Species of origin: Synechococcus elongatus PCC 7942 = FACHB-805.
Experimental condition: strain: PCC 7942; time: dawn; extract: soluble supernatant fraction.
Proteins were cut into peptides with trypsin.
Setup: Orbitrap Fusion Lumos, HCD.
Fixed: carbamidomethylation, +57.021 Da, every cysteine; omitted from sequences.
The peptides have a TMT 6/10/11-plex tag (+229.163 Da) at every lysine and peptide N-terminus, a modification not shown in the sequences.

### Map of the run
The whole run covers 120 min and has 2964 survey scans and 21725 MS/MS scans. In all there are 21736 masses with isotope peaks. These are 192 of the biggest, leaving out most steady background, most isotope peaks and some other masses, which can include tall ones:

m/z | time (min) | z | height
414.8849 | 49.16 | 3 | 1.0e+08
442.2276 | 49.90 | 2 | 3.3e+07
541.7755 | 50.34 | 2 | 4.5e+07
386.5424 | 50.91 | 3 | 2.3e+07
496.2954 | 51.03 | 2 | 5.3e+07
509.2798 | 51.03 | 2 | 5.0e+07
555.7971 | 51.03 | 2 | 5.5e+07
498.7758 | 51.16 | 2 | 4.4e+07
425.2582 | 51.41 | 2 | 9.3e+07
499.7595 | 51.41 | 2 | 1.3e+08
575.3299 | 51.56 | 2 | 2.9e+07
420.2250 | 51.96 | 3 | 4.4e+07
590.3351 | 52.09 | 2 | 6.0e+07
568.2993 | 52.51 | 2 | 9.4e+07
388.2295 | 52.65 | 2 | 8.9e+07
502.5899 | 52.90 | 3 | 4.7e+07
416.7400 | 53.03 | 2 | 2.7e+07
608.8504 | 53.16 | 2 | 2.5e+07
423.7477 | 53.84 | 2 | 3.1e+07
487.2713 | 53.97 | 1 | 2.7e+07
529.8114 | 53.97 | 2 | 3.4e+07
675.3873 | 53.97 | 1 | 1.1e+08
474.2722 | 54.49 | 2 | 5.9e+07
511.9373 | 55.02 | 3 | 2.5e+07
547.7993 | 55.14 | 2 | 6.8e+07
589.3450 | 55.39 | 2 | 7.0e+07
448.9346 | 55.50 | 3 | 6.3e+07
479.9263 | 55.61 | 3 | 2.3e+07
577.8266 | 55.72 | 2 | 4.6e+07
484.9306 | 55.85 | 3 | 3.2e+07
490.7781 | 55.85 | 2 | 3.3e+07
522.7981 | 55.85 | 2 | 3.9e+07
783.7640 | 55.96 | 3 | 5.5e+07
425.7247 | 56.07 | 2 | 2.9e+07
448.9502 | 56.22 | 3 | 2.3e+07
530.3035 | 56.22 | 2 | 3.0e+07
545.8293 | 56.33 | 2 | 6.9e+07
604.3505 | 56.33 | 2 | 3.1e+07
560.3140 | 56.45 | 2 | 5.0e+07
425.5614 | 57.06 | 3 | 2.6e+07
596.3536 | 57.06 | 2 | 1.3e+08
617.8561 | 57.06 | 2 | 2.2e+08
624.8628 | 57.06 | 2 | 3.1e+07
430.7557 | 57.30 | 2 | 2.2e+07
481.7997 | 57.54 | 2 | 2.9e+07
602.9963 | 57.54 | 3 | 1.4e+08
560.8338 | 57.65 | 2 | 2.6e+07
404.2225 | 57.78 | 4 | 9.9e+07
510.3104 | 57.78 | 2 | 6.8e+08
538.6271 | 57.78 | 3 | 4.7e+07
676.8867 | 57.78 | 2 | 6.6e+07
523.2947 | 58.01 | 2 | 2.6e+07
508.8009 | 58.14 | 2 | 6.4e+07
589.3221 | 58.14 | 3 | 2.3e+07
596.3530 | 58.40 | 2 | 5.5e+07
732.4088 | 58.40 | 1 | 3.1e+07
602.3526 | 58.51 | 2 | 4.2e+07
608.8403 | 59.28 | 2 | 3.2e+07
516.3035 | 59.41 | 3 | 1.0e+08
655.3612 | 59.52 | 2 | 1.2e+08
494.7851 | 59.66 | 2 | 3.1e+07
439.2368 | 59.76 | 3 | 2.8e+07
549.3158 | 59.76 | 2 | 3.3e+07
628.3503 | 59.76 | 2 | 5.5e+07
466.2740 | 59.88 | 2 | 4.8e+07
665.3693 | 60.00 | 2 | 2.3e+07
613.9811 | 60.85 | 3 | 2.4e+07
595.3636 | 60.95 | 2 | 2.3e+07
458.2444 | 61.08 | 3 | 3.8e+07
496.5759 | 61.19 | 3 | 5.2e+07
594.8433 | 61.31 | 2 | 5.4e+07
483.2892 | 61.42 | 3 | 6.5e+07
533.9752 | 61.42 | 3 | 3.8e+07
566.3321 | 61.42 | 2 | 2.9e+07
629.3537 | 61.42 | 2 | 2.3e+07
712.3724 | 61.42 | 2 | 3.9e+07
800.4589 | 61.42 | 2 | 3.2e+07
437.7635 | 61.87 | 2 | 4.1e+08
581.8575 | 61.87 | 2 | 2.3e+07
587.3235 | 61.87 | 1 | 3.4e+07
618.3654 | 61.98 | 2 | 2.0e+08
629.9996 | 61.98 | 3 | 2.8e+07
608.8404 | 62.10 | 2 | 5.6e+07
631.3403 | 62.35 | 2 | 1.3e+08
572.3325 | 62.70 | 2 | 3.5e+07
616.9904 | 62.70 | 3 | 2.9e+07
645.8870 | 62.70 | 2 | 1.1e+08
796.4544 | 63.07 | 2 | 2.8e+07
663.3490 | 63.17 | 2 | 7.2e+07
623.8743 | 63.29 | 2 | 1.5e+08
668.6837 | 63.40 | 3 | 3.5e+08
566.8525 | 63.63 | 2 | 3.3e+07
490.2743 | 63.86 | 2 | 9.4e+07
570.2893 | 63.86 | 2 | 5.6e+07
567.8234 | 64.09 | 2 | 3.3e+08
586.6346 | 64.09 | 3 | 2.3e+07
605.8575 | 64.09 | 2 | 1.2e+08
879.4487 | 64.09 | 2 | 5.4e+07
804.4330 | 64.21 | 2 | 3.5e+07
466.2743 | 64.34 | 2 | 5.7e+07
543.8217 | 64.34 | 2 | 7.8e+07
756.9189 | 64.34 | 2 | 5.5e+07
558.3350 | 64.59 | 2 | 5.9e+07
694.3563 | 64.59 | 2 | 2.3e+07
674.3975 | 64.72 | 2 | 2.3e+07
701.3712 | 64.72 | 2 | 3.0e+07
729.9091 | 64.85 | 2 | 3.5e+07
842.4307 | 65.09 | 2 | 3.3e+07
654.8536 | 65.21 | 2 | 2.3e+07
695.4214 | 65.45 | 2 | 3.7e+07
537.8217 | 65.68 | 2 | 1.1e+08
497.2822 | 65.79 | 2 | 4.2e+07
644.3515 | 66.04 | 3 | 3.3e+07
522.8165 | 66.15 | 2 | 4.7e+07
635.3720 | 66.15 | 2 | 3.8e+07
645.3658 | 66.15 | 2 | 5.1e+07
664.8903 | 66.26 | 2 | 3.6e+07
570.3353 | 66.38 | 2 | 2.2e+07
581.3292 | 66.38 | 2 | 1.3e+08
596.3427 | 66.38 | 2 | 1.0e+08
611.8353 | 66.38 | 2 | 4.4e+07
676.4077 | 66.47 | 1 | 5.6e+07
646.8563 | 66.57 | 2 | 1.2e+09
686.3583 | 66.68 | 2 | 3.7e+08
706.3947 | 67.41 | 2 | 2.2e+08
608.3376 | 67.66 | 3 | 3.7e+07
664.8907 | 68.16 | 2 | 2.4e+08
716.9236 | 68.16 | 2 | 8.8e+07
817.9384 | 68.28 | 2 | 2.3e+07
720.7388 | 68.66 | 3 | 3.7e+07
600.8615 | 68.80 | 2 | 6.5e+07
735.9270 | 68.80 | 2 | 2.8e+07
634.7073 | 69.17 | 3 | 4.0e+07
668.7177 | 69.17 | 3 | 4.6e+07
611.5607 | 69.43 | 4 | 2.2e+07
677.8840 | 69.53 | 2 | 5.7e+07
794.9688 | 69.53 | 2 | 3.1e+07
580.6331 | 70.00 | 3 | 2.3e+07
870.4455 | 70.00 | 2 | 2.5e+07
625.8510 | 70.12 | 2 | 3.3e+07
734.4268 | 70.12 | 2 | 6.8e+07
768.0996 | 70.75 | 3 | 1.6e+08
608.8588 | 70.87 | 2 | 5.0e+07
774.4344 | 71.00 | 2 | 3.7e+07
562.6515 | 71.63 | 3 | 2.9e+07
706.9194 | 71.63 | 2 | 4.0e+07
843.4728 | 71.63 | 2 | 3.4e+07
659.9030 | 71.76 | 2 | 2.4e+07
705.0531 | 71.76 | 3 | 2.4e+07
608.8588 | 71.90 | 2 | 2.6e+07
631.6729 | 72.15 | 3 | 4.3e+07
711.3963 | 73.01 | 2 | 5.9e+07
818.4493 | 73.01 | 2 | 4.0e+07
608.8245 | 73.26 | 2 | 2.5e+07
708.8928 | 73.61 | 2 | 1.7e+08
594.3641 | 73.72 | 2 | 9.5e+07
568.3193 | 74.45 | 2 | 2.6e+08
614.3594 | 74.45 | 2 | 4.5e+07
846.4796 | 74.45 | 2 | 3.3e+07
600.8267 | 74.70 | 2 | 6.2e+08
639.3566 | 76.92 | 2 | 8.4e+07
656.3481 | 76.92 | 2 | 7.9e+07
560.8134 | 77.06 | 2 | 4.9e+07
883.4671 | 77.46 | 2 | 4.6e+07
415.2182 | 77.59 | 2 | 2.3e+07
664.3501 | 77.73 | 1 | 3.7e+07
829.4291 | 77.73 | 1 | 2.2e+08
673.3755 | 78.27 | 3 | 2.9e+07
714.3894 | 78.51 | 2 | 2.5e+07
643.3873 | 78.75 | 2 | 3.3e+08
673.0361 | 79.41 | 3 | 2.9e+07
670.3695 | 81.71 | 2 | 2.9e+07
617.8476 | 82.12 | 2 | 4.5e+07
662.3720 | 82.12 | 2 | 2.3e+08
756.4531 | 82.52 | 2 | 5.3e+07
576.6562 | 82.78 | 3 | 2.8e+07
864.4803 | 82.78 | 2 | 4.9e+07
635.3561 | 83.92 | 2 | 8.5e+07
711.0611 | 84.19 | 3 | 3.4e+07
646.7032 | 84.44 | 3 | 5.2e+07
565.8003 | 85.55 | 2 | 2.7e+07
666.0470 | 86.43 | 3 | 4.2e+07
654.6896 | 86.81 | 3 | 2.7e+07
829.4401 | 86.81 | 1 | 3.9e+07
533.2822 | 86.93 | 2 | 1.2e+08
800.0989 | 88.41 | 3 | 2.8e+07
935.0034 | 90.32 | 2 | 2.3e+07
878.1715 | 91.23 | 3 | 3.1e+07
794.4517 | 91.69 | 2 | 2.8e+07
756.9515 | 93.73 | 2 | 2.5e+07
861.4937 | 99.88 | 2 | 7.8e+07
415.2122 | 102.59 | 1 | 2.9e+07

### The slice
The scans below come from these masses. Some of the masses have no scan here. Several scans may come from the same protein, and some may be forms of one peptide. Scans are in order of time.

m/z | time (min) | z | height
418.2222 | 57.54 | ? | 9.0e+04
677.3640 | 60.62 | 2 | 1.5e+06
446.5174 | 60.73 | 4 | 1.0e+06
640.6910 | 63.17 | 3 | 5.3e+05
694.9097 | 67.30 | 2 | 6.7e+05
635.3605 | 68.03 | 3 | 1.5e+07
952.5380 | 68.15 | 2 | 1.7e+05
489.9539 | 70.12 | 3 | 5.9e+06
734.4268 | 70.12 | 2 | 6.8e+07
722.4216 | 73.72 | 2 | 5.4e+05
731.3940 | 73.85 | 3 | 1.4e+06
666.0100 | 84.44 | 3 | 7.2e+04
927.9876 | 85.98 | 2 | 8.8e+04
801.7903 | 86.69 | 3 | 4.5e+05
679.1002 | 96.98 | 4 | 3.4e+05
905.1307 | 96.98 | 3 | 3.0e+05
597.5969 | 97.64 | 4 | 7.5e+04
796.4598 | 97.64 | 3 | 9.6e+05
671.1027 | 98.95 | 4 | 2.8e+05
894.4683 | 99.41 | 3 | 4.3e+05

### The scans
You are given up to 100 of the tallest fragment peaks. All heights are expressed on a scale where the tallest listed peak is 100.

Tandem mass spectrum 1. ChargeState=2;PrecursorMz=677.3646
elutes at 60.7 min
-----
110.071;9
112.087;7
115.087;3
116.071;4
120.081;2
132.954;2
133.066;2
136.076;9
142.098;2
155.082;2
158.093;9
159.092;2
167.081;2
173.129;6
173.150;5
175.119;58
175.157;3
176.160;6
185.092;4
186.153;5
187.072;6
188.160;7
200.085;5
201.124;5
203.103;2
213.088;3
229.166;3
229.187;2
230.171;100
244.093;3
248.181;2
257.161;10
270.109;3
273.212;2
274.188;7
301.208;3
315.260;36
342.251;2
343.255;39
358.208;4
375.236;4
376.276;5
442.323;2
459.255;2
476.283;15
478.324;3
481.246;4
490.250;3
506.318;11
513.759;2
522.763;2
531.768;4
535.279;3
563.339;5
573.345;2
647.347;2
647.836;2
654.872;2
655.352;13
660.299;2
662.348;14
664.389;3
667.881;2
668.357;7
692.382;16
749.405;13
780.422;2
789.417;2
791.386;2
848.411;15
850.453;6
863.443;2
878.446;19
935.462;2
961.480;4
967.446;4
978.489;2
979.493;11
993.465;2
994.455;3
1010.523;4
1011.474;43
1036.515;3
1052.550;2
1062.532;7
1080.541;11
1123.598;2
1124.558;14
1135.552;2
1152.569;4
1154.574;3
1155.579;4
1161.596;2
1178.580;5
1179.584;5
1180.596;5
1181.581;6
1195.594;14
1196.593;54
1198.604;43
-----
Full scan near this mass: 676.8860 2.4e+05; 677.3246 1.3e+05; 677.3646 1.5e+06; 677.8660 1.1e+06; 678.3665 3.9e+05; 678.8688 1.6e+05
Likeliest peptide: IYGEGETTVR
Confidence: 99%
From: ATPase (Synpcc7942_1414, Q31NC5)
Fragment ions: 112.087 is R-NH3 immonium; 136.076 is Y immonium; 158.093 is y1-NH3; 173.129 is internal-TV-CO; 175.119 is y1; 185.092 is internal-TT-H2O; 187.072 is internal-GE; 201.124 is internal-TV; 203.103 is internal-TT; 230.171 is intact tag; 244.093 is internal-GEG; 257.161 is y2-NH3; 274.188 is y2; 315.260 is a1; 343.255 is b1; 358.208 is y3-NH3; 375.236 is y3; 459.255 is y4-NH3; 476.283 is y4; 478.324 is a2; 506.318 is b2; 563.339 is b3; 662.348 is y6; 664.389 is a4; 668.357 is precursor-H2O^2+; 692.382 is b4; 749.405 is b5; 791.386 is y7; 848.411 is y8; 850.453 is a6; 878.446 is b6; 961.480 is b7-H2O; 979.493 is b7; 993.465 is y9-H2O; 994.455 is y9-NH3; 1011.474 is y9; 1052.550 is a8; 1062.532 is b8-H2O; 1080.541 is b8; 1161.596 is b9-H2O

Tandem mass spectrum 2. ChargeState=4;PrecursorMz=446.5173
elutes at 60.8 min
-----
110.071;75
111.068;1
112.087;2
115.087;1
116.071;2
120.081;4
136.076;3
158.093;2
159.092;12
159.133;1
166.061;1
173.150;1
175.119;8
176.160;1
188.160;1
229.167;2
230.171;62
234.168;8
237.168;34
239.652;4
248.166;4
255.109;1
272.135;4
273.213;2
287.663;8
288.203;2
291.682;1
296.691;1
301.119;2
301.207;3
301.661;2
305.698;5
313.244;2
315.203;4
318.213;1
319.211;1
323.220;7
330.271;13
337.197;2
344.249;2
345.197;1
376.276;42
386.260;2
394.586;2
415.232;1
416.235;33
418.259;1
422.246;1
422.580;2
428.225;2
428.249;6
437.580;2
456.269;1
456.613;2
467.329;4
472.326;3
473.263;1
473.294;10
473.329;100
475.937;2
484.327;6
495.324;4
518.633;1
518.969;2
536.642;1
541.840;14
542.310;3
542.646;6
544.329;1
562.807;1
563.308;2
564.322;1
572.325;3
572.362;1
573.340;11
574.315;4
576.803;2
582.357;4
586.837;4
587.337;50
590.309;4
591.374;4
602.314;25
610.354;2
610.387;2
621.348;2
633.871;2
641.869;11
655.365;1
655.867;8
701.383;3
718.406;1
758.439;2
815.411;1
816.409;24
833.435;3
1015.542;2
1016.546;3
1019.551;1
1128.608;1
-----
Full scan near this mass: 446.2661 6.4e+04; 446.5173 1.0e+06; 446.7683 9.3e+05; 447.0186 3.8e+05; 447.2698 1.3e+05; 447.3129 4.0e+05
Likeliest peptide: ADWVDKHPK
Confidence: 99%
From: Bicarbonate-binding protein CmpA (cmpA, P39660)
Fragment ions: 110.071 is H immonium; 159.092 is W immonium; 230.171 is intact tag; 237.168 is y2^2+; 273.213 is a1; 301.207 is b1; 305.698 is y3^2+; 323.220 is y4^3+; 376.276 is y1; 394.586 is y6^3+; 416.235 is b2; 437.580 is b7^3+; 456.613 is y7^3+; 467.329 is internal-KH-CO; 473.294 is internal-DK; 473.329 is y2; 484.327 is y4^2+; 495.324 is internal-KH; 541.840 is y5^2+; 572.362 is internal-VDK; 574.315 is a3; 587.337 is b6^2+; 591.374 is y6^2+; 602.314 is b3; 610.354 is internal-DKH; 610.387 is y3; 655.867 is b7^2+; 701.383 is b4; 758.439 is internal-WVDK; 816.409 is b5

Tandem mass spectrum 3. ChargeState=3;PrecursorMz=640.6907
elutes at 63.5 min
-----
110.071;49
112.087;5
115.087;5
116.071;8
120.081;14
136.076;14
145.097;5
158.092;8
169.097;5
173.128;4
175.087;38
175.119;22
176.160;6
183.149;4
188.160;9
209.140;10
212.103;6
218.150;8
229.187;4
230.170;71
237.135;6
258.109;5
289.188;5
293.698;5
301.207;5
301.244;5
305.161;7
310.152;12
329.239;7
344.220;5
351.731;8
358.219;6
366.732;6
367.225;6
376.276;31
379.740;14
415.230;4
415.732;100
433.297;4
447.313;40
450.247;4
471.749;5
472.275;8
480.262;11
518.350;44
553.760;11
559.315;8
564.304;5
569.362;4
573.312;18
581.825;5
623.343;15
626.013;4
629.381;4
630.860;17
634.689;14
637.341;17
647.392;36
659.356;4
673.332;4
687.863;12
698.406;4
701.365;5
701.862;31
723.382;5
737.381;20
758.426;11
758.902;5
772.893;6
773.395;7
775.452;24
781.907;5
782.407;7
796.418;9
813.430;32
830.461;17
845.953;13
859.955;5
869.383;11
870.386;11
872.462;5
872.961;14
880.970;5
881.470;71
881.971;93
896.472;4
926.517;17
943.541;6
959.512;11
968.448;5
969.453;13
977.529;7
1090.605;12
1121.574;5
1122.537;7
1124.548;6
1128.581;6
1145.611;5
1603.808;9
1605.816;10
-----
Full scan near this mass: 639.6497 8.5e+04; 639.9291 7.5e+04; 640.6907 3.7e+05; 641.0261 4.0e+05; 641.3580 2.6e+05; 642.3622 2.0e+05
Likeliest peptide: VTREDLW[Oxidation]QEAAK
Confidence: 90%
From: Bicarbonate-binding protein CmpA (cmpA, P39660)
Fragment ions: 112.087 is R-NH3 immonium; 230.170 is intact tag; 258.109 is internal-QE; 293.698 is b3^2+; 301.244 is a1; 329.239 is b1; 358.219 is b4^2+; 376.276 is y1; 415.732 is b5^2+; 447.313 is y2; 472.275 is b6^2+; 480.262 is y6-H2O^2+; 518.350 is y3; 564.304 is b7-H2O^2+; 569.362 is b3-NH3; 573.312 is b7^2+; 629.381 is y4-H2O; 634.689 is precursor-H2O^3+; 637.341 is b8^2+; 647.392 is y4; 698.406 is b4-NH3; 701.862 is b9^2+; 737.381 is b10^2+; 758.426 is y5-NH3; 772.893 is b11^2+; 773.395 is b11^2+ 13C; 775.452 is y5; 796.418 is y11^2+; 813.430 is b5-NH3; 830.461 is b5; 926.517 is b6-NH3; 943.541 is b6; 959.512 is y6-H2O; 977.529 is y6; 1090.605 is y7; 1128.581 is b7-NH3; 1145.611 is b7

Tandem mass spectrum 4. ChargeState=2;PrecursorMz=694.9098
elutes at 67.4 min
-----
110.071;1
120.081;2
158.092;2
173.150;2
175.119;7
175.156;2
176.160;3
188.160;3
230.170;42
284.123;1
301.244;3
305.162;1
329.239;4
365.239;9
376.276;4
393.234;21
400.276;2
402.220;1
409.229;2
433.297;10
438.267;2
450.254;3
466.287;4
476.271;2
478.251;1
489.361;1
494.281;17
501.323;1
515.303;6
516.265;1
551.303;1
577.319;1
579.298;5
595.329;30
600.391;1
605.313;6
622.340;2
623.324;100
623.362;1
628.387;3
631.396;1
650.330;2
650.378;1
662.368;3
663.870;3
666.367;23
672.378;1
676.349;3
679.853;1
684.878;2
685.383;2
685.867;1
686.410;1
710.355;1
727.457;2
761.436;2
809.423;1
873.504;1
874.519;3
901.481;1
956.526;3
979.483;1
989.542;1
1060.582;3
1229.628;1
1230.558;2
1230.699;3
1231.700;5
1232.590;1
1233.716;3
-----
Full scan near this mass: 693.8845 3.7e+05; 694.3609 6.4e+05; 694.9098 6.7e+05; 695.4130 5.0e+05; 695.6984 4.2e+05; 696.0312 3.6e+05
Likeliest peptide: VADLVNDGK
Confidence: 90%
From: DNA topoisomerase (ATP-hydrolyzing) (Synpcc7942_1694, Q31MJ5)
Fragment ions: 230.170 is intact tag; 301.244 is a1; 329.239 is b1; 376.276 is y1; 400.276 is b2; 433.297 is y2; 515.303 is b3; 600.391 is a4; 628.387 is b4; 662.368 is y4; 727.457 is b5; 761.436 is y5; 874.519 is y6; 956.526 is b7; 989.542 is y7; 1060.582 is y8

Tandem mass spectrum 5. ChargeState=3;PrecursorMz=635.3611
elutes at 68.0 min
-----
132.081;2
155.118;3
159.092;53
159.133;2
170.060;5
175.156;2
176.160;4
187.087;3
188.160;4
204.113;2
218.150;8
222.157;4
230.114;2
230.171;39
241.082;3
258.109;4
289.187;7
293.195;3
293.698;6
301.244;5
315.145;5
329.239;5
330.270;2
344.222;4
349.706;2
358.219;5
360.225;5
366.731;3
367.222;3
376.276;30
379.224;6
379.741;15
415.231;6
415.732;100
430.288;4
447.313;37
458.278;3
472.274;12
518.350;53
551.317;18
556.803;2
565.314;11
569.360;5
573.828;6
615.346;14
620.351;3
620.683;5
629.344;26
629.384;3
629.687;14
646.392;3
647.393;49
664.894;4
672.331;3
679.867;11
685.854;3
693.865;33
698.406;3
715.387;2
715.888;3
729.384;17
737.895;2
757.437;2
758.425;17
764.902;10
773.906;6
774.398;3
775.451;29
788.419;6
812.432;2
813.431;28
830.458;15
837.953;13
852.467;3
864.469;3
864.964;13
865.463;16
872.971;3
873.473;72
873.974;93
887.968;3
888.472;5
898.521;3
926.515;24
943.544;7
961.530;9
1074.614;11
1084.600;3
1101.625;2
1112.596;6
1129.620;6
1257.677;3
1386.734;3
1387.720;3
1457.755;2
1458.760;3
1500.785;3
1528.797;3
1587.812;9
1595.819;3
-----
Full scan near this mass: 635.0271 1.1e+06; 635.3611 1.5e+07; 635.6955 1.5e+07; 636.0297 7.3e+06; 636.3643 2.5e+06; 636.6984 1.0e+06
Against scan 3, the neutral mass is about 15.99 Da lighter. Shared peaks include scan 3's b5^2+, b6, b6^2+, y1, y2, y3, y4 and y5. Moved by the same mass, divided by the ion's charge: that scan's b7 to 1129.620, b7^2+ to 565.314, b8^2+ to 629.344, b9^2+ to 693.865, b10^2+ to 729.384.
Likeliest peptide: VTREDLWQEAAK
Confidence: 99%
From: Bicarbonate-binding protein CmpA (cmpA, P39660)
Fragment ions: 159.092 is W immonium; 230.114 is internal-QE-CO; 230.171 is intact tag; 258.109 is internal-QE; 293.698 is b3^2+; 301.244 is a1; 315.145 is internal-WQ; 329.239 is b1; 349.706 is b4-NH3^2+; 358.219 is b4^2+; 376.276 is y1; 379.224 is y5-H2O^2+; 415.732 is b5^2+; 430.288 is b2; 447.313 is y2; 472.274 is b6^2+; 518.350 is y3; 556.803 is b7-NH3^2+; 565.314 is b7^2+; 569.360 is b3-NH3; 629.344 is b8^2+; 629.384 is y4-H2O; 629.687 is precursor-NH3^3+; 647.393 is y4; 693.865 is b9^2+; 698.406 is b4-NH3; 729.384 is b10^2+; 737.895 is y10^2+; 757.437 is y5-H2O; 758.425 is y5-NH3; 764.902 is b11^2+; 775.451 is y5; 788.419 is y11^2+; 813.431 is b5-NH3; 830.458 is b5; 926.515 is b6-NH3; 943.544 is b6; 961.530 is y6; 1074.614 is y7; 1101.625 is a7; 1112.596 is b7-NH3; 1129.620 is b7; 1257.677 is b8; 1386.734 is b9; 1387.720 is b9 13C; 1457.755 is b10; 1458.760 is b10 13C; 1500.785 is a11; 1528.797 is b11

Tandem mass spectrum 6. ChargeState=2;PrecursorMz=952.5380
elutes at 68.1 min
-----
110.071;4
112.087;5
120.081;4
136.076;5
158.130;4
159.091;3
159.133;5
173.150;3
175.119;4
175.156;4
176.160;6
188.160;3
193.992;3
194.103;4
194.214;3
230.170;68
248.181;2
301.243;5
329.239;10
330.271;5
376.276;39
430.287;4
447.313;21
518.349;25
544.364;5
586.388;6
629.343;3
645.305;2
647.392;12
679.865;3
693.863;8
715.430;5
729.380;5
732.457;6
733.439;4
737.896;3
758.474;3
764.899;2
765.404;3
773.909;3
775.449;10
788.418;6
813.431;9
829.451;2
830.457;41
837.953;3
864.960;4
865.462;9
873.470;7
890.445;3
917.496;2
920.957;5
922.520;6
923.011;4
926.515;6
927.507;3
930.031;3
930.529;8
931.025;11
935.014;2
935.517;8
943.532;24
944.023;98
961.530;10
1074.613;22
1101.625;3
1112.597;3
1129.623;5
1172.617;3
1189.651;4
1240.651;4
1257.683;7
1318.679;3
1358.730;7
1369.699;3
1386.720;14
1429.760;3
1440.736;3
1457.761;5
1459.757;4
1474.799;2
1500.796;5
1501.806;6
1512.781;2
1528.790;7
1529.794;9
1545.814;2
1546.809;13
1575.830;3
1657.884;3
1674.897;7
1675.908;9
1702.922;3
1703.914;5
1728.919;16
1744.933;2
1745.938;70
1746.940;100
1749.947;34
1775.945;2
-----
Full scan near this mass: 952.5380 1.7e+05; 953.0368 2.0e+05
The same neutral mass as scan 5, at another charge and at about the same time. The peaks in common include that scan's y2, y3, y4, y5, y6, y7, y10^2+ and y11^2+.
Likeliest peptide: VTREDLWQEAAK
Confidence: 99%
From: Bicarbonate-binding protein CmpA (cmpA, P39660)
Fragment ions: 112.087 is R-NH3 immonium; 159.091 is W immonium; 230.170 is intact tag; 301.243 is a1; 329.239 is b1; 376.276 is y1; 430.287 is b2; 447.313 is y2; 518.349 is y3; 586.388 is b3; 629.343 is b8^2+; 647.392 is y4; 693.863 is b9^2+; 715.430 is b4; 729.380 is b10^2+; 737.896 is y10^2+; 764.899 is b11^2+; 765.404 is b11^2+ 13C; 775.449 is y5; 788.418 is y11^2+; 813.431 is b5-NH3; 830.457 is b5; 926.515 is b6-NH3; 927.507 is b6-NH3 13C; 943.532 is b6; 944.023 is precursor-NH3^2+; 961.530 is y6; 1074.613 is y7; 1101.625 is a7; 1112.597 is b7-NH3; 1129.623 is b7; 1172.617 is y8-NH3; 1189.651 is y8; 1240.651 is b8-NH3; 1257.683 is b8; 1318.679 is y9; 1358.730 is a9; 1369.699 is b9-NH3; 1386.720 is b9; 1429.760 is a10; 1440.736 is b10-NH3; 1457.761 is b10; 1500.796 is a11; 1501.806 is a11 13C; 1528.790 is b11; 1529.794 is b11 13C; 1575.830 is y11

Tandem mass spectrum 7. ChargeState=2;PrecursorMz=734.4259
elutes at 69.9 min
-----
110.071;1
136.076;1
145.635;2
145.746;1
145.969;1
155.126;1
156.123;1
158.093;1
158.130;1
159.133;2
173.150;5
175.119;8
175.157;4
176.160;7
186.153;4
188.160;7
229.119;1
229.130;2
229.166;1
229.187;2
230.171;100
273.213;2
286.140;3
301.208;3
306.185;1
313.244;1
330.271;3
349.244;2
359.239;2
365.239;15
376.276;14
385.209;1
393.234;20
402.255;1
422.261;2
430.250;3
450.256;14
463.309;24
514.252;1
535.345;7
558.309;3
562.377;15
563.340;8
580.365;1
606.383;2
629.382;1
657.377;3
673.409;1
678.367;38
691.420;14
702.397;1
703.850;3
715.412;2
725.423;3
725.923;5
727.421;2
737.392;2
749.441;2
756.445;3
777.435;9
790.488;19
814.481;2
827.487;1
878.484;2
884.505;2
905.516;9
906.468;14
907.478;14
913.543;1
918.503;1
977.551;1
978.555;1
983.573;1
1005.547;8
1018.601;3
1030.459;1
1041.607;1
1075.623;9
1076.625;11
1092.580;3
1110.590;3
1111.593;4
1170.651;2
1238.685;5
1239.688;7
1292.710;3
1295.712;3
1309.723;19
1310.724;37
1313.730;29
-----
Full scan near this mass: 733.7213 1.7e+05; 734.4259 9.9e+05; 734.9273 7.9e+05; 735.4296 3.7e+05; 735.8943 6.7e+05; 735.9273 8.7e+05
Likeliest peptide: YGLDVEVSK
Confidence: 99%
From: Bicarbonate-binding protein CmpA (cmpA, P39660)
Fragment ions: 136.076 is Y immonium; 229.119 is internal-LD; 230.171 is intact tag; 286.140 is internal-GLD; 365.239 is a1; 376.276 is y1; 385.209 is internal-GLDV; 393.234 is b1; 422.261 is a2; 450.256 is b2; 463.309 is y2; 535.345 is a3; 562.377 is y3; 563.340 is b3; 673.409 is y4-H2O; 678.367 is b4; 691.420 is y4; 725.423 is precursor-H2O^2+; 749.441 is a5; 777.435 is b5; 790.488 is y5; 905.516 is y6; 977.551 is a7; 978.555 is a7 13C; 1005.547 is b7; 1018.601 is y7; 1075.623 is y8; 1076.625 is y8 13C; 1092.580 is b8

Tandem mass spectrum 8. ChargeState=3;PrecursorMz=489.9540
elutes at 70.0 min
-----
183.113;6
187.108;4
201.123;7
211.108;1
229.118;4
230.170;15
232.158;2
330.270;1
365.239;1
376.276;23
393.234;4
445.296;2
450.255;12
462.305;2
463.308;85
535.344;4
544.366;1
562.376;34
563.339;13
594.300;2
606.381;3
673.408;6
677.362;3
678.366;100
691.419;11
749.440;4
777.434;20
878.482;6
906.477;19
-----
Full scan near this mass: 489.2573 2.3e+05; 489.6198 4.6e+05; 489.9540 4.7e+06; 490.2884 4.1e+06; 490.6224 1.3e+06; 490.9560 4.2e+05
Same neutral mass as scan 7, in a different charge state and at about the same time. Shared peaks include scan 7's b2, b3, b4, b5, y1, y2, y3 and y4.
Likeliest peptide: YGLDVEVSK
Confidence: 99%
From: Bicarbonate-binding protein CmpA (cmpA, P39660)
Fragment ions: 187.108 is internal-VS; 201.123 is internal-LD-CO; 229.118 is internal-LD; 230.170 is intact tag; 232.158 is y2^2+; 365.239 is a1; 376.276 is y1; 393.234 is b1; 445.296 is y2-H2O; 450.255 is b2; 463.308 is y2; 535.344 is a3; 544.366 is y3-H2O; 562.376 is y3; 563.339 is b3; 673.408 is y4-H2O; 678.366 is b4; 691.419 is y4; 749.440 is a5; 777.434 is b5; 878.482 is a6; 906.477 is b6

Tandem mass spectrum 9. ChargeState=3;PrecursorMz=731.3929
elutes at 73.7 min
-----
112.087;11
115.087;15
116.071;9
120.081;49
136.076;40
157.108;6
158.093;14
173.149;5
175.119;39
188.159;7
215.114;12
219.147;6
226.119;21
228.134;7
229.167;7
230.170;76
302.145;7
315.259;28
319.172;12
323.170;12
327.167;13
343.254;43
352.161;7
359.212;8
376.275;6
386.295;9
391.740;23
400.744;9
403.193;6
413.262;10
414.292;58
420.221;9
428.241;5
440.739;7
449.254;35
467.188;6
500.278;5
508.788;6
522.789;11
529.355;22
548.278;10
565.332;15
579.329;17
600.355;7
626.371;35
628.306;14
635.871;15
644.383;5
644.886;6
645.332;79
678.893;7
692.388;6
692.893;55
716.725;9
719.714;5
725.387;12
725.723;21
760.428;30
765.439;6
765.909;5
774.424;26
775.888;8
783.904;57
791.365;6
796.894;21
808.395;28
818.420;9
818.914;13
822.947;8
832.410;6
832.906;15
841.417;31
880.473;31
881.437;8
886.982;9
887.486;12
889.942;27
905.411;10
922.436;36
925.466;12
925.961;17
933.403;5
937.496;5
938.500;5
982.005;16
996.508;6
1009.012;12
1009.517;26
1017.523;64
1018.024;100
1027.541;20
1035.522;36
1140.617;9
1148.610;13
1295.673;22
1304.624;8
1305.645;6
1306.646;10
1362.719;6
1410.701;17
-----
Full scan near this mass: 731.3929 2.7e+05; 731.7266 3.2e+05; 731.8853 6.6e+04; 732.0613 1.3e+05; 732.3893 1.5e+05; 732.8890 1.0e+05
Likeliest peptide: LAPN[Deamidated]RDFILNYPQTSGR
Confidence: 99%
From: Bicarbonate-binding protein CmpA (cmpA, P39660)
Fragment ions: 112.087 is R-NH3 immonium; 120.081 is F immonium; 136.076 is Y immonium; 157.108 is y1-H2O; 158.093 is y1-NH3; 175.119 is y1; 215.114 is y2-NH3; 226.119 is internal-PQ; 228.134 is internal-LN; 230.170 is intact tag; 302.145 is y3-NH3; 315.259 is a1; 319.172 is y3; 323.170 is y6^2+; 327.167 is internal-PQT; 343.254 is b1; 386.295 is a2; 391.740 is b5^2+; 403.193 is y4-NH3; 414.292 is b2; 420.221 is y4; 440.739 is b6-NH3^2+; 449.254 is b6^2+; 522.789 is b7^2+; 548.278 is y5; 579.329 is b8^2+; 626.371 is b4; 628.306 is y6-NH3; 635.871 is b9^2+; 645.332 is y6; 692.893 is b10^2+; 725.387 is precursor-H2O^3+; 725.723 is precursor-NH3^3+; 765.439 is b5-NH3; 765.909 is b11-NH3^2+; 774.424 is b11^2+; 783.904 is y13^2+; 791.365 is y7-NH3; 808.395 is y7; 822.947 is b12^2+; 832.410 is y14-H2O^2+; 832.906 is y14-NH3^2+; 841.417 is y14^2+; 880.473 is b6-NH3; 881.437 is y15-NH3^2+; 886.982 is b13^2+; 887.486 is b13^2+ 13C; 889.942 is y15^2+; 905.411 is y8-NH3; 922.436 is y8; 925.466 is y16^2+; 925.961 is y16^2+ 13C; 937.496 is b14^2+; 1027.541 is b7-NH3; 1035.522 is y9; 1140.617 is b8-NH3; 1148.610 is y10; 1295.673 is y11; 1410.701 is y12

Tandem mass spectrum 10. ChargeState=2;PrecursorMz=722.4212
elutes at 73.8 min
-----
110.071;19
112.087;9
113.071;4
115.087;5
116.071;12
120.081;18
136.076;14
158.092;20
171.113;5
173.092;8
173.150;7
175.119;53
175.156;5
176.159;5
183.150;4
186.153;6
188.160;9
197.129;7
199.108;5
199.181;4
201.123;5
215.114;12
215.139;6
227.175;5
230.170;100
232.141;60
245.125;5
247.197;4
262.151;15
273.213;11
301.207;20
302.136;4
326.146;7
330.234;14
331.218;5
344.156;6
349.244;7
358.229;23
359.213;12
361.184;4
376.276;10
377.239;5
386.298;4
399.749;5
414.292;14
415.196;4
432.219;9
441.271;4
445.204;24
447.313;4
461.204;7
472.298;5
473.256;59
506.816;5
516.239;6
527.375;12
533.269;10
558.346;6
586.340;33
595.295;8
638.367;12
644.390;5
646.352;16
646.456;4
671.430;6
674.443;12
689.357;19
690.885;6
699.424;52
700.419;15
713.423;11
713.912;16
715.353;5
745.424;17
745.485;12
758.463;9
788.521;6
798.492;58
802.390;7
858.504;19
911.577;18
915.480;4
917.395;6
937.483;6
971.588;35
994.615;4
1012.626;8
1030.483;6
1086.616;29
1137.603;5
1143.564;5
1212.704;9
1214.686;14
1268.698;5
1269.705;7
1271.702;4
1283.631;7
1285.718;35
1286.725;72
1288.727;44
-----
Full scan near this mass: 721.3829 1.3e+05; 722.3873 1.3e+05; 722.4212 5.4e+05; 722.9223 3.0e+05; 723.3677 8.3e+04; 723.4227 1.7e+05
Likeliest peptide: QDLLVITAEGR
Confidence: 99%
From: DNA topoisomerase (ATP-hydrolyzing) (Synpcc7942_1694, Q31MJ5)
Fragment ions: 112.087 is R-NH3 immonium; 158.092 is y1-NH3; 173.092 is internal-TA; 175.119 is y1; 197.129 is internal-IT-H2O; 199.181 is internal-LL-CO; 215.114 is y2-NH3; 215.139 is internal-IT; 227.175 is internal-LL; 230.170 is intact tag; 232.141 is y2; 302.136 is internal-TAE; 330.234 is a1; 344.156 is y3-NH3; 358.229 is b1; 361.184 is y3; 415.196 is y4-NH3; 432.219 is y4; 441.271 is internal-DLLV; 473.256 is b2; 516.239 is y5-NH3; 533.269 is y5; 558.346 is a3; 586.340 is b3; 646.352 is y6; 671.430 is a4; 699.424 is b4; 700.419 is b4 13C; 713.423 is precursor-H2O^2+; 713.912 is precursor-NH3^2+; 745.424 is y7; 798.492 is b5; 858.504 is y8; 911.577 is b6; 971.588 is y9; 994.615 is b7-H2O; 1012.626 is b7; 1086.616 is y10; 1212.704 is b9
Further peaks fit a co-eluting peptide: GQQGDSLLSLTLQPGEHR, 3+, precursor 722.39. Ions: 595.295 is y5; 715.353 is b5; 802.390 is b6; 915.480 is b7; 937.483 is y8; 1137.603 is y10

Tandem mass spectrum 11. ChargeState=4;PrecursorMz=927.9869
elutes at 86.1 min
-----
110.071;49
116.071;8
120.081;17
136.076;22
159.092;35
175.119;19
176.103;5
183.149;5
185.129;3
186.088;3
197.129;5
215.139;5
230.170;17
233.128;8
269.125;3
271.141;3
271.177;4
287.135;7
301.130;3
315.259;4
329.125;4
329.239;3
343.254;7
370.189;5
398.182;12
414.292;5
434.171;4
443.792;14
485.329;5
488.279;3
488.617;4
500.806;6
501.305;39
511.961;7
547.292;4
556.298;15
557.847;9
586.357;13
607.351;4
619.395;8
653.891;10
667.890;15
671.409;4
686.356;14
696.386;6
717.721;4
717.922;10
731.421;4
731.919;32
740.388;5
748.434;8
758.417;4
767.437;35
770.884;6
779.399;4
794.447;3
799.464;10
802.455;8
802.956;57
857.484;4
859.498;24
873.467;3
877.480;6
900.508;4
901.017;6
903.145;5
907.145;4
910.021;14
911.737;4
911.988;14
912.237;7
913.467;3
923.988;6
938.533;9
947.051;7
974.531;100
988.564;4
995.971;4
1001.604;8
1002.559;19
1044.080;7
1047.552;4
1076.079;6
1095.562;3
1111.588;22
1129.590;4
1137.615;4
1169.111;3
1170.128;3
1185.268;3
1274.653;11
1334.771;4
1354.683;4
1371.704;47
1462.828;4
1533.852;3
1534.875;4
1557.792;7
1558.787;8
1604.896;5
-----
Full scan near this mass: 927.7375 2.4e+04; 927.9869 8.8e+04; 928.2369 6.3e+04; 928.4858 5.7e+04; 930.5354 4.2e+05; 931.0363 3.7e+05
Likeliest peptide: IAKDDIGYQAALTGQM[Oxidation]WPYHPEEFLALR with an M+1 precursor
Confidence: 98%
From: Bicarbonate-binding protein CmpA (cmpA, P39660)
Fragment ions: 110.071 is H immonium; 120.081 is F immonium; 136.076 is Y immonium; 159.092 is W immonium; 175.119 is y1; 185.129 is internal-AL; 186.088 is internal-GQ; 197.129 is internal-LT-H2O; 215.139 is internal-LT; 230.170 is intact tag; 269.125 is internal-TGQ-H2O; 271.141 is internal-QAA; 271.177 is y2-NH3; 287.135 is internal-TGQ; 301.130 is internal-YH; 315.259 is a1; 343.254 is b1; 398.182 is internal-PYH; 414.292 is b2; 434.171 is internal-TGQM[Oxidation]; 443.792 is b4^2+; 501.305 is b5^2+; 547.292 is y9-H2O^2+; 556.298 is y9^2+; 557.847 is b6^2+; 586.357 is b7^2+; 619.395 is y5; 667.890 is b8^2+; 686.356 is y11^2+; 731.919 is b9^2+; 748.434 is y6; 767.437 is b10^2+; 770.884 is y12-NH3^2+; 779.399 is y12^2+; 794.447 is b11-NH3^2+; 802.956 is b11^2+; 859.498 is b12^2+; 877.480 is y7; 901.017 is b13-H2O^2+; 910.021 is b13^2+; 911.737 is precursor-CH4SO^4+; 911.988 is precursor-CH4SO^4+ 13C; 912.237 is precursor-CH4SO^4+ 13C2; 938.533 is b14^2+; 974.531 is y8; 995.971 is y16^2+; 1001.604 is b5; 1002.559 is b15^2+; 1076.079 is b16^2+; 1111.588 is y9; 1169.111 is b17^2+; 1274.653 is y10; 1334.771 is b8; 1354.683 is y11-NH3; 1371.704 is y11; 1462.828 is b9; 1557.792 is y12; 1558.787 is y12 13C; 1604.896 is b11

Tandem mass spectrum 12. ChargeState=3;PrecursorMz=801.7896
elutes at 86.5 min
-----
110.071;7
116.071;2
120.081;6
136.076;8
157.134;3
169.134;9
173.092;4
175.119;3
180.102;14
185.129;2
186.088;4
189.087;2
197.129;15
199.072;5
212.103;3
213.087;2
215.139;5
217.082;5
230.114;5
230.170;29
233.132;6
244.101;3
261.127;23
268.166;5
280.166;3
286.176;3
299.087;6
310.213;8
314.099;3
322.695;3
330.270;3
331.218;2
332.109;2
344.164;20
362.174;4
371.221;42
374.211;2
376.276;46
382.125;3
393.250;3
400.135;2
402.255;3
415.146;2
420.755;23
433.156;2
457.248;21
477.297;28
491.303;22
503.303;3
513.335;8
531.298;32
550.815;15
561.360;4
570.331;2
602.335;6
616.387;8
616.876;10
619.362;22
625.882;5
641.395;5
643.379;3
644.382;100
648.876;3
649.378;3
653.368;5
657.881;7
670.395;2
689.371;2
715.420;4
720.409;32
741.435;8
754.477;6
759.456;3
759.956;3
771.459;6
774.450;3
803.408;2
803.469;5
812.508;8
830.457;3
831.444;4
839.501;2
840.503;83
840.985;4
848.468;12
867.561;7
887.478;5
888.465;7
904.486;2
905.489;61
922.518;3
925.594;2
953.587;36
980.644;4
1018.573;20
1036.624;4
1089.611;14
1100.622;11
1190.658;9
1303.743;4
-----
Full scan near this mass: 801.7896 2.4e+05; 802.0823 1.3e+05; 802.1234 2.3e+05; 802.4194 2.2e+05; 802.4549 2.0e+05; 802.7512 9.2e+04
Likeliest peptide: TAEIPVLM[Oxidation]LTALGQTQDK
Confidence: 99%
From: DNA-binding dual master transcriptional regulator RpaA (rpaA, Q31S42)
Fragment ions: 157.134 is internal-AL-CO; 169.134 is internal-PV-CO; 173.092 is internal-TA; 185.129 is internal-AL; 186.088 is internal-GQ; 197.129 is internal-PV; 212.103 is internal-QT-H2O; 215.139 is internal-LT; 230.114 is internal-QT; 230.170 is intact tag; 233.132 is internal-LM[Oxidation]-CO; 261.127 is internal-LM[Oxidation]; 268.166 is internal-LTA-H2O; 286.176 is internal-LTA; 310.213 is internal-IPV; 331.218 is b1; 344.164 is internal-M[Oxidation]LT-H2O; 362.174 is internal-M[Oxidation]LT; 374.211 is internal-LM[Oxidation]L; 376.276 is y1; 402.255 is b2; 457.248 is internal-PVLM[Oxidation]; 491.303 is y2; 503.303 is a3; 531.298 is b3; 570.331 is internal-PVLM[Oxidation]L; 602.335 is y3-NH3; 616.387 is a4; 619.362 is y3; 644.382 is b4; 720.409 is y4; 741.435 is b5; 812.508 is a6; 830.457 is y5-H2O; 831.444 is y5-NH3; 840.503 is b6; 848.468 is y5; 887.478 is y6-H2O; 888.465 is y6-NH3; 905.489 is y6; 925.594 is a7; 953.587 is b7; 1018.573 is y7; 1036.624 is b8-CH4SO; 1089.611 is y8; 1100.622 is b8; 1190.658 is y9; 1303.743 is y10

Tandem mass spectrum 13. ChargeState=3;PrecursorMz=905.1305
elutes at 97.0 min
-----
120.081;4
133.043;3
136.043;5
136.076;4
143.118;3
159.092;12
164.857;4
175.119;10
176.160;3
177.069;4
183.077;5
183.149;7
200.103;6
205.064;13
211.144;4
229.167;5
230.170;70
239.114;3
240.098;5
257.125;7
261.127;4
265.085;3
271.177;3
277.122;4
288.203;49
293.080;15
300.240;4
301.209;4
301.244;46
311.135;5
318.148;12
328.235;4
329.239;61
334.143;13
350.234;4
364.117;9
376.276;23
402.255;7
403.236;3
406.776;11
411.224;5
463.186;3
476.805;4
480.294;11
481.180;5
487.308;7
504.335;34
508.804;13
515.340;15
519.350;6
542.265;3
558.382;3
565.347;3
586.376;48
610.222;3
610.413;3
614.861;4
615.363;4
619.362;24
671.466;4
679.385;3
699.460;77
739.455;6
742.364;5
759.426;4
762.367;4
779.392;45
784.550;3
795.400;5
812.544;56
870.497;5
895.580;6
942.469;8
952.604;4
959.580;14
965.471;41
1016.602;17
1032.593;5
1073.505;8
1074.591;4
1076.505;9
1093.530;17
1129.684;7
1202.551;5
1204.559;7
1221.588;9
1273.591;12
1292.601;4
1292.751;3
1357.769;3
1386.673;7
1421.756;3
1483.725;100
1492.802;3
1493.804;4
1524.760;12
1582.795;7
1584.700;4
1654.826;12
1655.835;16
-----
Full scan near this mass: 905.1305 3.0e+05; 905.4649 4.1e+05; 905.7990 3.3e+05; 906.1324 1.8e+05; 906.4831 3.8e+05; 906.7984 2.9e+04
Likeliest peptide: ATLALLM[Oxidation]GLM[Dioxidation]EAQQWCDQK
Confidence: 90%
From: Bicarbonate-binding protein CmpA (cmpA, P39660)
Fragment ions: 133.043 is C(cam) immonium; 159.092 is W immonium; 177.069 is internal-M[Oxidation]G-CO; 200.103 is internal-AQ; 205.064 is internal-M[Oxidation]G; 230.170 is intact tag; 257.125 is internal-QQ; 261.127 is internal-LM[Oxidation]; 265.085 is internal-M[Dioxidation]E-CO; 277.122 is internal-LM[Dioxidation]; 293.080 is internal-M[Dioxidation]E; 301.209 is b1; 318.148 is internal-LM[Oxidation]G; 334.143 is internal-GLM[Dioxidation]; 364.117 is internal-M[Dioxidation]EA; 376.276 is y1; 402.255 is b2; 463.186 is internal-GLM[Dioxidation]E; 481.180 is internal-M[Oxidation]GLM[Dioxidation]; 487.308 is y2-NH3; 504.335 is y2; 515.340 is b3; 558.382 is a4; 586.376 is b4; 619.362 is y3; 671.466 is a5; 699.460 is b5; 762.367 is y4-NH3; 779.392 is y4; 784.550 is a6; 812.544 is b6; 895.580 is b7-CH4SO; 952.604 is b8-CH4SO; 959.580 is b7; 965.471 is y5; 1016.602 is b8; 1076.505 is y6-NH3; 1093.530 is y6; 1129.684 is b9; 1204.559 is y7-NH3; 1221.588 is y7; 1357.769 is b11-CH4SO; 1421.756 is b11; 1492.802 is b12; 1493.804 is b12 13C; 1584.700 is y10

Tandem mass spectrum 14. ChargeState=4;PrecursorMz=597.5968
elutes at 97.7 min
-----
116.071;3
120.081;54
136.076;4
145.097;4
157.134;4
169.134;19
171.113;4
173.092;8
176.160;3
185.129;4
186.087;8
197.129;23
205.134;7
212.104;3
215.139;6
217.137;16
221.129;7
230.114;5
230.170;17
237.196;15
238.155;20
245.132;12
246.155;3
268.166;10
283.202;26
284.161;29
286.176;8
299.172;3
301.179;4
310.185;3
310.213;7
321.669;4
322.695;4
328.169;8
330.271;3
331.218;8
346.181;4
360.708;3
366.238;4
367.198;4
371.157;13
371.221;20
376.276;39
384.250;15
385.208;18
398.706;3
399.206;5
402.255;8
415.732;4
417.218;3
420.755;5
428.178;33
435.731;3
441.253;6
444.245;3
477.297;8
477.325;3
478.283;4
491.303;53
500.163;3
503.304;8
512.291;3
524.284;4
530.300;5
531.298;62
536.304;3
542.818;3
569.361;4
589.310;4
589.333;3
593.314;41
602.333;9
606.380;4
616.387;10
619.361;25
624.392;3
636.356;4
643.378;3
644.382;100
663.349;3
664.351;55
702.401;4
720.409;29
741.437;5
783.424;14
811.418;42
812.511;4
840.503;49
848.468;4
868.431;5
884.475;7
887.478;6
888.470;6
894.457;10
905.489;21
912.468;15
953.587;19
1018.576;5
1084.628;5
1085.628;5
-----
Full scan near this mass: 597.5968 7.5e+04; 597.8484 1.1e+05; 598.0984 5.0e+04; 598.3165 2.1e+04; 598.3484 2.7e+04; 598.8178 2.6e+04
Relative to scan 12, this peptide measures about 15.99 Da lighter. Recurring here: scan 12's b7, y1, y2, y3, y4, y5, y6 and y7. Shifted by that mass: scan 12's b8 to 1084.628.
Likeliest peptide: TAEIPVLMLTALGQTQDK
Confidence: 99%
From: DNA-binding dual master transcriptional regulator RpaA (rpaA, Q31S42)
Fragment ions: 145.097 is internal-TA-CO; 157.134 is internal-AL-CO; 169.134 is internal-PV-CO; 171.113 is internal-LG; 173.092 is internal-TA; 185.129 is internal-AL; 186.087 is internal-GQ; 197.129 is internal-PV; 212.104 is internal-QT-H2O; 215.139 is internal-LT; 217.137 is internal-LM-CO; 230.114 is internal-QT; 230.170 is intact tag; 245.132 is internal-LM; 246.155 is y2^2+; 268.166 is internal-LTA-H2O; 286.176 is internal-LTA; 299.172 is internal-LGQ; 301.179 is y3-H2O^2+; 310.185 is y3^2+; 310.213 is internal-IPV; 328.169 is internal-MLT-H2O; 331.218 is b1; 346.181 is internal-MLT; 360.708 is y4^2+; 376.276 is y1; 402.255 is b2; 415.732 is y5-H2O^2+; 417.218 is internal-MLTA; 441.253 is internal-PVLM; 444.245 is y6-H2O^2+; 491.303 is y2; 503.304 is a3; 531.298 is b3; 536.304 is y8-H2O^2+; 602.333 is y3-NH3; 616.387 is a4; 619.361 is y3; 644.382 is b4; 702.401 is y4-H2O; 720.409 is y4; 741.437 is b5; 812.511 is a6; 840.503 is b6; 848.468 is y5; 887.478 is y6-H2O; 888.470 is y6-NH3; 905.489 is y6; 953.587 is b7; 1018.576 is y7; 1084.628 is b8; 1085.628 is b8 13C

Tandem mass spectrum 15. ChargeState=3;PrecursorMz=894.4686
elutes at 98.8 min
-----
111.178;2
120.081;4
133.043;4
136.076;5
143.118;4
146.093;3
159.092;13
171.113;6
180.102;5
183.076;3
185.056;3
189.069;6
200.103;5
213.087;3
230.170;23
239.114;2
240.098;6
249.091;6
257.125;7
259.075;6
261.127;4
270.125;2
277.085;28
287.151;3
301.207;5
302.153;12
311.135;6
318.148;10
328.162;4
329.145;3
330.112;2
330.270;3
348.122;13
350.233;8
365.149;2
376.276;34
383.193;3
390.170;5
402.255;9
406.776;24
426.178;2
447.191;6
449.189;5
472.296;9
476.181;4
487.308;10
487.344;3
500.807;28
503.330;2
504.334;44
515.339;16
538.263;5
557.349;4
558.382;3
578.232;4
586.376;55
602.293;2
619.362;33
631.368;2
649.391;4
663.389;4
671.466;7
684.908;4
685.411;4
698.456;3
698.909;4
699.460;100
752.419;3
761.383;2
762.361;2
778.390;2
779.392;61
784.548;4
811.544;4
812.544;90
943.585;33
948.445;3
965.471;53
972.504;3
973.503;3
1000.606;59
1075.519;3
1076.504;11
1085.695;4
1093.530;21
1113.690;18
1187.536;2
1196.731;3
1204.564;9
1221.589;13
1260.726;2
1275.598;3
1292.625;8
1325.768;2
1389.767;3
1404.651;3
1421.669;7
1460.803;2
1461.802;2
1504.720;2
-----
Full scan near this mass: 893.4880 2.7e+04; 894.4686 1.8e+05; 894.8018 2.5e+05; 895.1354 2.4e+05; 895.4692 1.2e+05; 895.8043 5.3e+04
Compared with scan 13, the neutral mass is about 31.99 Da lighter. Recurring here: scan 13's b6, y1, y2, y3, y4, y5, y6 and y7. Shifted by that mass: that scan's b11 to 1389.767, b12 to 1460.803.
Likeliest peptide: ATLALLMGLM[Oxidation]EAQQWCDQK
Confidence: 99%
From: Bicarbonate-binding protein CmpA (cmpA, P39660)
Fragment ions: 133.043 is C(cam) immonium; 143.118 is internal-GL-CO; 159.092 is W immonium; 171.113 is internal-GL; 189.069 is internal-MG; 200.103 is internal-AQ; 230.170 is intact tag; 249.091 is internal-M[Oxidation]E-CO; 257.125 is internal-QQ; 259.075 is internal-M[Oxidation]E-H2O; 261.127 is internal-LM[Oxidation]; 277.085 is internal-M[Oxidation]E; 301.207 is b1; 302.153 is internal-LMG; 311.135 is internal-EAQ-H2O; 318.148 is internal-GLM[Oxidation]; 328.162 is internal-AQQ; 329.145 is internal-EAQ; 330.112 is internal-M[Oxidation]EA-H2O; 348.122 is internal-M[Oxidation]EA; 376.276 is y1; 390.170 is internal-LM[Oxidation]E; 402.255 is b2; 447.191 is internal-GLM[Oxidation]E; 449.189 is internal-MGLM[Oxidation]; 476.181 is internal-M[Oxidation]EAQ; 487.308 is y2-NH3; 487.344 is a3; 504.334 is y2; 515.339 is b3; 538.263 is y6-H2O^2+; 558.382 is a4; 586.376 is b4; 602.293 is y7-H2O^2+; 619.362 is y3; 671.466 is a5; 699.460 is b5; 761.383 is y4-H2O; 762.361 is y4-NH3; 779.392 is y4; 784.548 is a6; 812.544 is b6; 943.585 is b7; 948.445 is y5-NH3; 965.471 is y5; 1000.606 is b8; 1075.519 is y6-H2O; 1076.504 is y6-NH3; 1085.695 is a9; 1093.530 is y6; 1113.690 is b9; 1196.731 is b10-CH4SO; 1204.564 is y7-NH3; 1221.589 is y7; 1260.726 is b10; 1275.598 is y8-NH3; 1292.625 is y8; 1325.768 is b11-CH4SO; 1389.767 is b11; 1404.651 is y9-NH3; 1421.669 is y9; 1460.803 is b12; 1461.802 is b12 13C; 1504.720 is y10-CH4SO

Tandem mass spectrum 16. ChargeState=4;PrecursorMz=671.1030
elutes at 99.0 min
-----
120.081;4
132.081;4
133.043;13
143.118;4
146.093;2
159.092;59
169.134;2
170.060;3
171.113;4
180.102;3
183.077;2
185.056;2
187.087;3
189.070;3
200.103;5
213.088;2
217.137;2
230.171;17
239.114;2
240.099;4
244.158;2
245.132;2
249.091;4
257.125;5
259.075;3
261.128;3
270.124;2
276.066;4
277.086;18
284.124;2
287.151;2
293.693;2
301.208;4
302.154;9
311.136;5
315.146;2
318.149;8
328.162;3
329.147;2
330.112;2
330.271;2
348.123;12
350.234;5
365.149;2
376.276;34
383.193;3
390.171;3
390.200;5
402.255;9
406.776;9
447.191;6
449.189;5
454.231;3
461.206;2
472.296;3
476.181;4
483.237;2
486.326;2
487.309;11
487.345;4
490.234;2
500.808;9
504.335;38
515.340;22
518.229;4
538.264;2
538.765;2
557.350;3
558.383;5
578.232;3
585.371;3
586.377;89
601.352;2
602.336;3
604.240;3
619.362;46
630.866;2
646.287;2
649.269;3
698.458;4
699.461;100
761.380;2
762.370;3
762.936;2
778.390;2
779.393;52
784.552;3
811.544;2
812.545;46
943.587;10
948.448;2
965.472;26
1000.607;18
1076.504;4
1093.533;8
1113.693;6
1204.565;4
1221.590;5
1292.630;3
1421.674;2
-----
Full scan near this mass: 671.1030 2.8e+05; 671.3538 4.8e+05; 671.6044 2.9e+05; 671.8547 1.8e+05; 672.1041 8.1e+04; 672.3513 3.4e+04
The same neutral mass as scan 15, at another charge and at about the same time. Recurring here: scan 15's y2, y3, y4, y5, y6, y7, y8 and y9.
Likeliest peptide: ATLALLMGLM[Oxidation]EAQQWCDQK
Confidence: 99%
From: Bicarbonate-binding protein CmpA (cmpA, P39660)
Fragment ions: 133.043 is C(cam) immonium; 143.118 is internal-GL-CO; 159.092 is W immonium; 171.113 is internal-GL; 189.070 is internal-MG; 200.103 is internal-AQ; 217.137 is internal-LM-CO; 230.171 is intact tag; 244.158 is y2-NH3^2+; 245.132 is internal-LM; 249.091 is internal-M[Oxidation]E-CO; 257.125 is internal-QQ; 259.075 is internal-M[Oxidation]E-H2O; 261.128 is internal-LM[Oxidation]; 276.066 is internal-CD; 277.086 is internal-M[Oxidation]E; 287.151 is internal-QW-CO; 301.208 is b1; 302.154 is internal-LMG; 311.136 is internal-EAQ-H2O; 315.146 is internal-QW; 318.149 is internal-GLM[Oxidation]; 328.162 is internal-AQQ; 329.147 is internal-EAQ; 330.112 is internal-M[Oxidation]EA-H2O; 348.123 is internal-M[Oxidation]EA; 376.276 is y1; 390.171 is internal-LM[Oxidation]E; 390.200 is y4^2+; 402.255 is b2; 447.191 is internal-GLM[Oxidation]E; 449.189 is internal-MGLM[Oxidation]; 461.206 is internal-LM[Oxidation]EA; 476.181 is internal-M[Oxidation]EAQ; 483.237 is y5^2+; 486.326 is y2-H2O; 487.309 is y2-NH3; 487.345 is a3; 504.335 is y2; 515.340 is b3; 538.264 is y6-H2O^2+; 538.765 is y6-H2O^2+ 13C; 558.383 is a4; 586.377 is b4; 601.352 is y3-H2O; 602.336 is y3-NH3; 619.362 is y3; 699.461 is b5; 761.380 is y4-H2O; 762.370 is y4-NH3; 779.393 is y4; 784.552 is a6; 812.545 is b6; 943.587 is b7; 948.448 is y5-NH3; 965.472 is y5; 1000.607 is b8; 1076.504 is y6-NH3; 1093.533 is y6; 1113.693 is b9; 1204.565 is y7-NH3; 1221.590 is y7; 1292.630 is y8; 1421.674 is y9

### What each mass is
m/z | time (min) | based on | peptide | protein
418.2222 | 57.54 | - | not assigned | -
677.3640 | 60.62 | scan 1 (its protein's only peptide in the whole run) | IYGEGETTVR | ATPase (Q31NC5) (rests on one peptide)
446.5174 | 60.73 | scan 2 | ADWVDKHPK | cmpA
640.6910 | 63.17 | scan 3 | VTREDLW[Oxidation]QEAAK | cmpA
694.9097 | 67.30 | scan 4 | VADLVNDGK | DNA topoisomerase (ATP-hydrolyzing) (Q31MJ5)
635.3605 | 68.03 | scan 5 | VTREDLWQEAAK | cmpA
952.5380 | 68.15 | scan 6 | VTREDLWQEAAK | cmpA
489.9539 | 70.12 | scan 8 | YGLDVEVSK | cmpA
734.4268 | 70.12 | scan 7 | YGLDVEVSK | cmpA
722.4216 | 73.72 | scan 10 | QDLLVITAEGR | DNA topoisomerase (ATP-hydrolyzing) (Q31MJ5)
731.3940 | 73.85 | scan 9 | LAPN[Deamidated]RDFILNYPQTSGR | cmpA
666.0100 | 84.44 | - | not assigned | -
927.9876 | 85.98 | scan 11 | IAKDDIGYQAALTGQM[Oxidation]WPYHPEEFLALR with an M+1 precursor | cmpA
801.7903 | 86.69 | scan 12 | TAEIPVLM[Oxidation]LTALGQTQDK | rpaA
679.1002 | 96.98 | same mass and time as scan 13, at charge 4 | ATLALLM[Oxidation]GLM[Dioxidation]EAQQWCDQK | cmpA
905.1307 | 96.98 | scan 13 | ATLALLM[Oxidation]GLM[Dioxidation]EAQQWCDQK | cmpA
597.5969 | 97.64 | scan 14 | TAEIPVLMLTALGQTQDK | rpaA
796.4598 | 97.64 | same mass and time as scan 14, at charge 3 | TAEIPVLMLTALGQTQDK | rpaA
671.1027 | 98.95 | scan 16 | ATLALLMGLM[Oxidation]EAQQWCDQK | cmpA
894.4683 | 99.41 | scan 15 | ATLALLMGLM[Oxidation]EAQQWCDQK | cmpA

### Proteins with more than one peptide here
- Scans 2, 3, 5, 6, 7, 8, 9, 11, 13, 15 and 16: 6 peptides of Bicarbonate-binding protein CmpA (cmpA, P39660). These scans cover residues 84-92, 166-182, 246-301 and 396-407 of its 450 residues.
- Scans 4 and 10: 2 peptides of DNA topoisomerase (ATP-hydrolyzing) (Synpcc7942_1694, Q31MJ5). These scans cover residues 287-295 and 605-615 of its 858 residues.